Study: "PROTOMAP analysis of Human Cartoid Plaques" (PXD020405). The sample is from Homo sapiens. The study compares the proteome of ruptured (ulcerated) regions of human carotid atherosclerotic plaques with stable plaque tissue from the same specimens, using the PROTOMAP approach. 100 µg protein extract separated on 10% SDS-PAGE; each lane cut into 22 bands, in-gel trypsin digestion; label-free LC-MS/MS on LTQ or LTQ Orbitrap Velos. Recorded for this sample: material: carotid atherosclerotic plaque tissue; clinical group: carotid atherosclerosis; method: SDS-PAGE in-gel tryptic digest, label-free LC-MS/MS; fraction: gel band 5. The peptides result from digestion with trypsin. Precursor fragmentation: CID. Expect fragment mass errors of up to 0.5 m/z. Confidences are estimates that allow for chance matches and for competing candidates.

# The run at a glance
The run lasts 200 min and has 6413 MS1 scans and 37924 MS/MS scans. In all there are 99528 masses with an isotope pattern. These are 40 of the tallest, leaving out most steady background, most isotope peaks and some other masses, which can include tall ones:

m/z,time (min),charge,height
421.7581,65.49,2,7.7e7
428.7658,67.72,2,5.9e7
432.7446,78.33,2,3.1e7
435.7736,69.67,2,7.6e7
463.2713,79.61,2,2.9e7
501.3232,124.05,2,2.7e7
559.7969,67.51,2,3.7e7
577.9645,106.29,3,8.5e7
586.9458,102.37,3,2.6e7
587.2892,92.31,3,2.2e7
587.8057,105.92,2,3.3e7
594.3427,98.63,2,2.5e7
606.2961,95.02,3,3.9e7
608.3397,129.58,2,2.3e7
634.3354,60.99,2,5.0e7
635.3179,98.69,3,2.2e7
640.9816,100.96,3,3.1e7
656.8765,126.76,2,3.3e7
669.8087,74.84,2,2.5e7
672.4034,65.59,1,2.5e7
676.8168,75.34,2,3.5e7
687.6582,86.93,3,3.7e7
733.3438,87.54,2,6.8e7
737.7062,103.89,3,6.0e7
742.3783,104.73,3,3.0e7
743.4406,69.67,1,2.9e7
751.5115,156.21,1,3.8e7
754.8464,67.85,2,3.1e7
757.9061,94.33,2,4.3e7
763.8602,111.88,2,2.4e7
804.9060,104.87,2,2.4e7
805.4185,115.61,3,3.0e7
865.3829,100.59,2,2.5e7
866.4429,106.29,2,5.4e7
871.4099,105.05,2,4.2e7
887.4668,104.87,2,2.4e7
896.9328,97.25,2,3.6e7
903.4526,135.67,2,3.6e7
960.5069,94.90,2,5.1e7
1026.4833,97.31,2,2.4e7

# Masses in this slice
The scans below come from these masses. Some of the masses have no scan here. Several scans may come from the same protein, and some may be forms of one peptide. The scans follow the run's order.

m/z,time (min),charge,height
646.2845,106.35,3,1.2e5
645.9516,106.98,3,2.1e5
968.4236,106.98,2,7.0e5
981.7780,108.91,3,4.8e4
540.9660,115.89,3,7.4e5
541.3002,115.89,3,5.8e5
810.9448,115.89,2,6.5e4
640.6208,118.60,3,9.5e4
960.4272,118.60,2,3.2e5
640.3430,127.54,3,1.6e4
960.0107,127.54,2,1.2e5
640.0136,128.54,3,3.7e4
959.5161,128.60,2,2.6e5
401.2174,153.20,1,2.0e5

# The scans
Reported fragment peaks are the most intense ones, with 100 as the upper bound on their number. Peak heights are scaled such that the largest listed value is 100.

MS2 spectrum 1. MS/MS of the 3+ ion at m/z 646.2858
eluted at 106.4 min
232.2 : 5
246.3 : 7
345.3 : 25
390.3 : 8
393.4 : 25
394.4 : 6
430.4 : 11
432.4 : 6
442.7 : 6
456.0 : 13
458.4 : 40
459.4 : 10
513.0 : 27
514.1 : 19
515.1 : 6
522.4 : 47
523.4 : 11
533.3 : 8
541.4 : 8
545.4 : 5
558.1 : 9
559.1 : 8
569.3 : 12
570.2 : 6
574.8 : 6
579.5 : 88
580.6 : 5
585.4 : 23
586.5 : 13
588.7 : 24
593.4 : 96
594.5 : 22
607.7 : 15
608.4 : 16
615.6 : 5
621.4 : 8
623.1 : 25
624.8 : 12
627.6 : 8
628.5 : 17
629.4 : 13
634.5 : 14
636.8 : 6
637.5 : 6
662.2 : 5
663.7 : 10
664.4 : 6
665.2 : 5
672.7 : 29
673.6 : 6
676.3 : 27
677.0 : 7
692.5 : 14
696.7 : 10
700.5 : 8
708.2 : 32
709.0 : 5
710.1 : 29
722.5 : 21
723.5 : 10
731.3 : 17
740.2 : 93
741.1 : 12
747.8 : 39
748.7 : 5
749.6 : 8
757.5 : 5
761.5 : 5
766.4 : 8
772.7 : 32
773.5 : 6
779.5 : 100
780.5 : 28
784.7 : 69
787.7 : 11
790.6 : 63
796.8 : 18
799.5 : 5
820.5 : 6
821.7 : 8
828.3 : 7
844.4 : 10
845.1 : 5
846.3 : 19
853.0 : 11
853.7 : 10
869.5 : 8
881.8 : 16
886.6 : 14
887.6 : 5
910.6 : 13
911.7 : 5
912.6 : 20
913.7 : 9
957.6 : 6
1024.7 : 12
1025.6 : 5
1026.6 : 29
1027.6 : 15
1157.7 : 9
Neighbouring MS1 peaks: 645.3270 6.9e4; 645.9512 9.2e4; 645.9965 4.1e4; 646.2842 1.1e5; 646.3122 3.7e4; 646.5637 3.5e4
ID: AC(+57.02)LISM(+15.99)GYN(+0.98)MGEAEFAR
How sure: likely
Other possibilities: AC(+57.02)LISM(+15.99)GYNMGEAEFAR via the M+1 peak (unlikely)
From: Isoform 3 of Alpha-actinin-1 (ACTN1, P12814-3) (or a close relative)
Peak labels under the best match: {"y2": 246.3, "y3": 393.4, "y4": 522.4, "y5": 593.4, "y6": 722.5, "y7": 779.5, "y7²⁺": 390.3, "y8": 910.6, "y8²⁺": 456.0, "y13²⁺": 740.2, "y15²⁺": 853.7, "b2": 232.2, "b3": 345.3, "b4": 458.4, "b5": 545.4, "b6": 692.5, "b7": 749.6, "b8": 912.6, "b11²⁺": 608.4, "b13²⁺": 708.2, "b14²⁺": 772.7, "y7-H2O": 761.5, "a4": 430.4, "y3 isotope": 394.4, "b4 isotope": 459.4, "y4 isotope": 523.4, "y5 isotope": 594.5, "y6 isotope": 723.5, "y7 isotope": 780.5, "y8 isotope": 911.7, "b8 isotope": 913.7}

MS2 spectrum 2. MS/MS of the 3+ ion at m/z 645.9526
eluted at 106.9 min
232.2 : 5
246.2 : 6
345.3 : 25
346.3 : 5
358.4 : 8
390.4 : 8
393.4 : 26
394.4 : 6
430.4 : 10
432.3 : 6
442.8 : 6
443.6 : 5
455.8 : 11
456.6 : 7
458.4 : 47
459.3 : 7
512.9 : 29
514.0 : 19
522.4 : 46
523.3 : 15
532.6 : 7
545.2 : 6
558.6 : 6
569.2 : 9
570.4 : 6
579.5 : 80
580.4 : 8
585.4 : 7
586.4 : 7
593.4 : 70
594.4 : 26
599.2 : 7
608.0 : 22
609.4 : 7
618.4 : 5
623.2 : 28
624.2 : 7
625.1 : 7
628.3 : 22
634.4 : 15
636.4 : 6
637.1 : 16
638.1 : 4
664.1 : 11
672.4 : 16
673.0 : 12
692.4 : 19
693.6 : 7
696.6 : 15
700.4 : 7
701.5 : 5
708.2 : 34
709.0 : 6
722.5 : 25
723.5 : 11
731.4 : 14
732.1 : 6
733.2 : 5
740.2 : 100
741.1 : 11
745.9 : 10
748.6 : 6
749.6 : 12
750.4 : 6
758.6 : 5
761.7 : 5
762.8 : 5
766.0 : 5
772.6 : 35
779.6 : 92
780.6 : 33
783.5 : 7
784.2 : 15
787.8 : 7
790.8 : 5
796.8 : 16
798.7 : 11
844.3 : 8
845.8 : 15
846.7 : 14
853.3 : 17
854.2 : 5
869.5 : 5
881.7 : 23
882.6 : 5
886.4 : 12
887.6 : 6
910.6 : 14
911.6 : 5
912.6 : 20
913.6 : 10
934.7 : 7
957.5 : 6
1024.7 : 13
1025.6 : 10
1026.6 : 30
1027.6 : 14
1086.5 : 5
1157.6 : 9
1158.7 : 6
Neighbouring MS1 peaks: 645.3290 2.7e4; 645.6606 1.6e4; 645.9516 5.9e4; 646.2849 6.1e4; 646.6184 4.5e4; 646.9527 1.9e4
ID: AC(+57.02)LISM(+15.99)GYNMGEAEFAR
How sure: confident
Other possibilities: none close
From: Isoform 3 of Alpha-actinin-1 (ACTN1, P12814-3) (or a close relative)
Peak labels: {"y2": 246.2, "y3": 393.4, "y4": 522.4, "y5": 593.4, "y6": 722.5, "y7": 779.6, "y8": 910.6, "y8²⁺": 455.8, "y9": 1024.7, "y9²⁺": 512.9, "y11²⁺": 623.2, "y12²⁺": 696.6, "y13²⁺": 740.2, "y14²⁺": 796.8, "y15²⁺": 853.3, "b2": 232.2, "b3": 345.3, "b4": 458.4, "b6": 692.4, "b8": 912.6, "b9": 1026.6, "b10": 1157.6, "b10²⁺": 579.5, "b11²⁺": 608.0, "b12²⁺": 672.4, "b13²⁺": 708.2, "b14²⁺": 772.6, "b15²⁺": 845.8, "b16²⁺": 881.7, "y3 isotope": 394.4, "b4 isotope": 459.3, "y4 isotope": 523.3, "b6 isotope": 693.6, "y6 isotope": 723.5, "y7 isotope": 780.6, "y8 isotope": 911.6, "b8 isotope": 913.6, "y9 isotope": 1025.6, "b9 isotope": 1027.6, "b10 isotope": 1158.7}

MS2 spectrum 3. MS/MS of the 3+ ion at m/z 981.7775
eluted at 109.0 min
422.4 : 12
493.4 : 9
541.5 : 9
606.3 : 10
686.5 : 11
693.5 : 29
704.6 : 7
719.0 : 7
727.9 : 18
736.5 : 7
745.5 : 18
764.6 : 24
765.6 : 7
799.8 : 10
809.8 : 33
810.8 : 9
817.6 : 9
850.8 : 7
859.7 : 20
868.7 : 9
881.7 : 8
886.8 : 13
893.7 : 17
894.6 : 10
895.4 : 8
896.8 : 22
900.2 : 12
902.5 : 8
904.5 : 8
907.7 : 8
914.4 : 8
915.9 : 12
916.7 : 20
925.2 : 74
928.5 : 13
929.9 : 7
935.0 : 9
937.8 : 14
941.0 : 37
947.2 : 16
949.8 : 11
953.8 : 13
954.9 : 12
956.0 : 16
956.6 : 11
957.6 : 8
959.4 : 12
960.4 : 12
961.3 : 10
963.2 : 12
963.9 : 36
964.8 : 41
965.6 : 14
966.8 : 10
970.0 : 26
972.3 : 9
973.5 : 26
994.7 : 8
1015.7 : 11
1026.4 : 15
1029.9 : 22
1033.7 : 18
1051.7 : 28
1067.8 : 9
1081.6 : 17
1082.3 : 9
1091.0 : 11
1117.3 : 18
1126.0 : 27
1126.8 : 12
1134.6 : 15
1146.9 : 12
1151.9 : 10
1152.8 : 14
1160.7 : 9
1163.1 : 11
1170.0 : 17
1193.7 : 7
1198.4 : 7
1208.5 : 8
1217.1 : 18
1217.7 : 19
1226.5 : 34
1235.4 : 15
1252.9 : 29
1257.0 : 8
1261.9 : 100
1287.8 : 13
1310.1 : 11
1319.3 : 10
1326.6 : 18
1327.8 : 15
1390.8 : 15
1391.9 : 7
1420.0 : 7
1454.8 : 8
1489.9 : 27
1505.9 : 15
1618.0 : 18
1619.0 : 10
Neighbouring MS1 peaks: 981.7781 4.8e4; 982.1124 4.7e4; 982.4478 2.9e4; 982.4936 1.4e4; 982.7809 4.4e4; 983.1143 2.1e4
ID: AAFGQGSGPIM(+15.99)LDEVQC(+71.04)TGTEASLADC(+57.02)K
How sure: possible
Other possibilities: AAFGQGSGP(+15.99)IMLDEVQC(+71.04)TGTEASLADC(+57.02)K (unlikely)
From: Galectin-3-binding protein (LGALS3BP, Q08380)
Peak labels under the best match: {"y3": 422.4, "y4": 493.4, "y5": 606.3, "y6": 693.5, "y7": 764.6, "y8": 893.7, "y9": 994.7, "y10": 1051.7, "y11": 1152.8, "y12": 1326.6, "y13": 1454.8, "y17²⁺": 956.0, "y18²⁺": 1029.9, "y21²⁺": 1163.1, "y23²⁺": 1235.4, "b10": 886.8, "b11": 1033.7, "b12": 1146.9, "b14": 1390.8, "b15": 1489.9, "b16": 1618.0, "b16²⁺": 809.8, "b17²⁺": 896.8, "b20²⁺": 1026.4, "b23²⁺": 1170.0, "b24²⁺": 1226.5, "b10-H2O": 868.7, "b11-H2O": 1015.7, "b15-H2O²⁺": 736.5, "b15²⁺ or a9": 745.5, "b18²⁺ or y17-H2O²⁺": 947.2, "y20²⁺ or y11-H2O": 1134.6, "b25²⁺ or b13": 1261.9, "y7 isotope": 765.6, "y8 isotope": 894.6, "b14 isotope": 1391.9, "b16 isotope": 1619.0}

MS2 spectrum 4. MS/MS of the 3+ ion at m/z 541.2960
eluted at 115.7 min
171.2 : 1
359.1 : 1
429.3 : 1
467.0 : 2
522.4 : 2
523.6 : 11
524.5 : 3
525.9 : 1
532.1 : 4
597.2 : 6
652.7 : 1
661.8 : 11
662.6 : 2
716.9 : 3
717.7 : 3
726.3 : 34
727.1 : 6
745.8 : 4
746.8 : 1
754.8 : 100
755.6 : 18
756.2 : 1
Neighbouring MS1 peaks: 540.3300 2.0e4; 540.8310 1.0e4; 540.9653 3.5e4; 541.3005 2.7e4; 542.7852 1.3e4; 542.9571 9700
ID: IGEEFLTDLSQ(+0.98)LKK
How sure: probable
Other possibilities: none close
From: Glycogen phosphorylase, brain form (PYGB, P11216)
Peak labels: {"y9²⁺": 523.6, "y11²⁺": 661.8, "y12²⁺": 726.3, "y13²⁺": 754.8, "b4": 429.3}

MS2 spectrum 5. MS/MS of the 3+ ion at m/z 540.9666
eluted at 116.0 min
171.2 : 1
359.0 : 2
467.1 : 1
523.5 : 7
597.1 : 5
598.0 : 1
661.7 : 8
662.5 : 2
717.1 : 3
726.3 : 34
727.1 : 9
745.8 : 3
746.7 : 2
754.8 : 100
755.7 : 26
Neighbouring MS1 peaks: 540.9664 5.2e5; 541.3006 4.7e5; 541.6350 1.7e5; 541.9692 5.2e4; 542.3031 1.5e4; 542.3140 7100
Relative to scan 4, this peptide measures about 0.99 Da lighter. The peaks in common include scan 4's y9²⁺, y11²⁺, y12²⁺ and y13²⁺.
ID: IGEEFLTDLSQLKK
How sure: confident
Other possibilities: none close
From: Glycogen phosphorylase, brain form (PYGB, P11216)
Peak labels: {"y6²⁺": 359.0, "y9²⁺": 523.5, "y10²⁺": 597.1, "y11²⁺": 661.7, "y12²⁺": 726.3, "y13²⁺": 754.8, "b2": 171.2, "y12-H2O²⁺": 717.1}

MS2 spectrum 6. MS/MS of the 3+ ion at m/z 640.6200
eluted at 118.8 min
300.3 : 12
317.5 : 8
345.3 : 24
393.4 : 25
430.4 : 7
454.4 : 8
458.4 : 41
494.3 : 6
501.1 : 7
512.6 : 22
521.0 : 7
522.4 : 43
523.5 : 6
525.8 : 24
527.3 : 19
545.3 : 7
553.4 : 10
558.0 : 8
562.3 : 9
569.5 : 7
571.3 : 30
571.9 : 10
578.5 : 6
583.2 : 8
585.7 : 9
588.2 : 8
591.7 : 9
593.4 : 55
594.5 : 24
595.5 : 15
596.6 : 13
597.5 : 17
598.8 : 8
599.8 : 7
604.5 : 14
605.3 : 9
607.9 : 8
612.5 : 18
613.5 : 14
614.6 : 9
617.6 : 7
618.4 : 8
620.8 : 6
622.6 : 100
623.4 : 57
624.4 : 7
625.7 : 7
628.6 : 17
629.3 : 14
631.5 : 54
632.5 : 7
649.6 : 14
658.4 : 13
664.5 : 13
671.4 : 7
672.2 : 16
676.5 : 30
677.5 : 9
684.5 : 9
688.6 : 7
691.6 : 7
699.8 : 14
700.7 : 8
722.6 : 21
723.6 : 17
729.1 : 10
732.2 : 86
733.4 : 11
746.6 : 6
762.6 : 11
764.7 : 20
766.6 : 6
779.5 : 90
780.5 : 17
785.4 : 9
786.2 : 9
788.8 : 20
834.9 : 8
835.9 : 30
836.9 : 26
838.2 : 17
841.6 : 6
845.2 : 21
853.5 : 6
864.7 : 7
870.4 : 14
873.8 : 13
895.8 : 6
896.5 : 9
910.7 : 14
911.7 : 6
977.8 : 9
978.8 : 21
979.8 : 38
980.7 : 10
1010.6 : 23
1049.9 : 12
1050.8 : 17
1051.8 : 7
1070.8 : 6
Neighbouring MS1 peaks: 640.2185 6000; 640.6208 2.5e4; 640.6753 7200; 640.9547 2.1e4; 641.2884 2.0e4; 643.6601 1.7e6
Against scan 2, this peptide measures about 16.00 Da lighter. Shared peaks include that scan's b3, b4, y3, y4, y5, y6 and y7. Shifted by that mass, divided by the ion's charge: scan 2's b6 to 676.5, b8 to 896.5, b9 to 1010.6, b10²⁺ to 571.3, b12²⁺ to 664.5.
ID: AC(+57.02)LISMGYNMGEAEFAR
How sure: confident
Other possibilities: none close
From: Isoform 3 of Alpha-actinin-1 (ACTN1, P12814-3) (or a close relative)
Peak labels: {"y3": 393.4, "y4": 522.4, "y5": 593.4, "y6": 722.6, "y7": 779.5, "y12²⁺": 688.6, "y13²⁺": 732.2, "y14²⁺": 788.8, "y15²⁺": 845.2, "b3": 345.3, "b4": 458.4, "b5": 545.3, "b6": 676.5, "b8": 896.5, "b9": 1010.6, "b10²⁺": 571.3, "b12²⁺": 664.5, "b14²⁺": 764.7, "b15²⁺": 838.2, "b16²⁺": 873.8, "b6-H2O": 658.4, "a4": 430.4, "y4 isotope": 523.5, "b6 isotope": 677.5, "y7 isotope": 780.5}

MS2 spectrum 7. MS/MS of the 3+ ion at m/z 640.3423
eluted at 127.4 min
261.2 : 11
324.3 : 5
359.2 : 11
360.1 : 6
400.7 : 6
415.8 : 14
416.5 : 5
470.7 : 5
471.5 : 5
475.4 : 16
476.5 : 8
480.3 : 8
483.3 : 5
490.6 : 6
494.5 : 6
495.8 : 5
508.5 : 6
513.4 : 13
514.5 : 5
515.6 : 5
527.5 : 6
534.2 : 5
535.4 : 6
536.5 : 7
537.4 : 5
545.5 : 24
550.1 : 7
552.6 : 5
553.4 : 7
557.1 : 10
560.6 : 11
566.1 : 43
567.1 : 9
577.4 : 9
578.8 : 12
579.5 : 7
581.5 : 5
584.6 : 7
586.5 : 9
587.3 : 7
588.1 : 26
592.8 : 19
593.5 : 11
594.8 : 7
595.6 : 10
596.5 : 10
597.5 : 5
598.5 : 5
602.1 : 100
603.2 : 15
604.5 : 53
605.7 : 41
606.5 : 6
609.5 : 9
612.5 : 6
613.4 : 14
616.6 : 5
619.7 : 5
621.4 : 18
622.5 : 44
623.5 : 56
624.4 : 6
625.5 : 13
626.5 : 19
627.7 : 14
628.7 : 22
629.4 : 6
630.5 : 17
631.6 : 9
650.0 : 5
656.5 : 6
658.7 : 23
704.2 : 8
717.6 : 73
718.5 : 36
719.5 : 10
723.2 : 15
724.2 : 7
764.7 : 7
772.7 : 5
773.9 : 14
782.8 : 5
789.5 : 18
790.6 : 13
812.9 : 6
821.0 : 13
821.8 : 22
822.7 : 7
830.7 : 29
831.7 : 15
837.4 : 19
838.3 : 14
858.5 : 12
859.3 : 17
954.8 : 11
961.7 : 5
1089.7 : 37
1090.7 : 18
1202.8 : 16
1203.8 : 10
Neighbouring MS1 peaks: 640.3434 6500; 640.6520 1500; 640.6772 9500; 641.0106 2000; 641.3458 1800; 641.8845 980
ID: VGLNELYN(+0.98)GQILETIGGK
How sure: probable
Other possibilities: VGLNELYNGQ(+0.98)ILETIGGK (unlikely)
From: Periostin (POSTN, Q15063)
Peak labels under the best match: {"y3": 261.2, "y5": 475.4, "y6": 604.5, "y7": 717.6, "y8": 830.7, "y10²⁺": 508.5, "y11²⁺": 566.1, "y13²⁺": 704.2, "b5": 513.4, "b6": 626.5, "b7": 789.5, "b9": 961.7, "b10": 1089.7, "b10²⁺": 545.5, "b11": 1202.8, "b11²⁺": 602.1, "b12²⁺": 658.7, "b13²⁺": 723.2, "b16²⁺": 858.5, "y6-H2O": 586.5, "b6-NH3": 609.5, "a6": 598.5, "b5 isotope": 514.5, "y7 isotope": 718.5, "y8 isotope": 831.7, "b10 isotope": 1090.7, "b11 isotope": 1203.8}

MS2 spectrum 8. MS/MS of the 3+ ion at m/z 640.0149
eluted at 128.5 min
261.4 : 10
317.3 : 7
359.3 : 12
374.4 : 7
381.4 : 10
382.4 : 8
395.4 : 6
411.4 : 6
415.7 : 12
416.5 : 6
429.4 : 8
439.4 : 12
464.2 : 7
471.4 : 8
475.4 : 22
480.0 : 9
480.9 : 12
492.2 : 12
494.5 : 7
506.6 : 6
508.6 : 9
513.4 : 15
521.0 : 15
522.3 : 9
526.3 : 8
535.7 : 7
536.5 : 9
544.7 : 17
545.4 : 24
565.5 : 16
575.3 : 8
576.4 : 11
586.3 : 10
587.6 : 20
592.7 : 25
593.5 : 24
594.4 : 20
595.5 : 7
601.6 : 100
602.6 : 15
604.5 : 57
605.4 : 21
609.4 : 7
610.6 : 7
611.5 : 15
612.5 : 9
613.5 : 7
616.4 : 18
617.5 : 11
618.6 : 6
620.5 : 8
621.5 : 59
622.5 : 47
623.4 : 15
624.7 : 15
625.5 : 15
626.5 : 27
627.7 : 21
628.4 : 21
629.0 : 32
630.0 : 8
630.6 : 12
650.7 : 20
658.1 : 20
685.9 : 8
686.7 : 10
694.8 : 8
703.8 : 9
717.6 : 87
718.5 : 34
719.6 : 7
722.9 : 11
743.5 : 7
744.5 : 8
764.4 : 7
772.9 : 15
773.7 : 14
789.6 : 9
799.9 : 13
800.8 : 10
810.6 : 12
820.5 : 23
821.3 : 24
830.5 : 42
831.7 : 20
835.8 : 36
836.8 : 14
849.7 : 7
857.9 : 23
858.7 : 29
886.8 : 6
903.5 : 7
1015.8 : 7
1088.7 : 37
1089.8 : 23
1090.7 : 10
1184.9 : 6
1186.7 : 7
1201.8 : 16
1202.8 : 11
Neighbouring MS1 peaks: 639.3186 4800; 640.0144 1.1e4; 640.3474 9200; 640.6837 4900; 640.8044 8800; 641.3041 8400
Compared with scan 7, this peptide measures about 0.98 Da lighter. The peaks in common include scan 7's b7, y3, y5, y6, y7, y8, y10²⁺ and y13²⁺.
ID: VGLNELYNGQILETIGGK
How sure: confident
Other possibilities: none close
From: Periostin (POSTN, Q15063)
Peak labels: {"y3": 261.4, "y4": 374.4, "y5": 475.4, "y6": 604.5, "y7": 717.6, "y7²⁺": 359.3, "y8": 830.5, "y9²⁺": 480.0, "y10": 1015.8, "y10²⁺": 508.6, "y11²⁺": 565.5, "y13²⁺": 703.8, "b5": 513.4, "b6": 626.5, "b7": 789.6, "b8": 903.5, "b9²⁺": 480.9, "b10": 1088.7, "b11": 1201.8, "b11²⁺": 601.6, "b12²⁺": 658.1, "b17²⁺": 886.8, "b6-NH3": 609.4, "y6 isotope": 605.4, "y7 isotope": 718.5, "y8 isotope": 831.7, "b10 isotope": 1089.8, "b11 isotope": 1202.8}

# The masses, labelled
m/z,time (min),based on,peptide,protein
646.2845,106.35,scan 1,AC(+57.02)LISM(+15.99)GYN(+0.98)MGEAEFAR (uncertain),ACTN1 (or a close relative)
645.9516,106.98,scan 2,AC(+57.02)LISM(+15.99)GYNMGEAEFAR,ACTN1 (or a close relative)
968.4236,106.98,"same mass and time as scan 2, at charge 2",AC(+57.02)LISM(+15.99)GYNMGEAEFAR,ACTN1 (or a close relative)
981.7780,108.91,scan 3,AAFGQGSGPIM(+15.99)LDEVQC(+71.04)TGTEASLADC(+57.02)K (site uncertain),LGALS3BP
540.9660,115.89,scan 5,IGEEFLTDLSQLKK,PYGB
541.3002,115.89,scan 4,IGEEFLTDLSQ(+0.98)LKK,PYGB
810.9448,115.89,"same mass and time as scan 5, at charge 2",IGEEFLTDLSQLKK,PYGB
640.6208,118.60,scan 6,AC(+57.02)LISMGYNMGEAEFAR,ACTN1 (or a close relative)
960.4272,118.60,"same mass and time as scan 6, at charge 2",AC(+57.02)LISMGYNMGEAEFAR,ACTN1 (or a close relative)
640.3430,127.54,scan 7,VGLNELYN(+0.98)GQILETIGGK (site uncertain),POSTN
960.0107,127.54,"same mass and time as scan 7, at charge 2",VGLNELYN(+0.98)GQILETIGGK (site uncertain),POSTN
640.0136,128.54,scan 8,VGLNELYNGQILETIGGK,POSTN
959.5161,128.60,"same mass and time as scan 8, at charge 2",VGLNELYNGQILETIGGK,POSTN
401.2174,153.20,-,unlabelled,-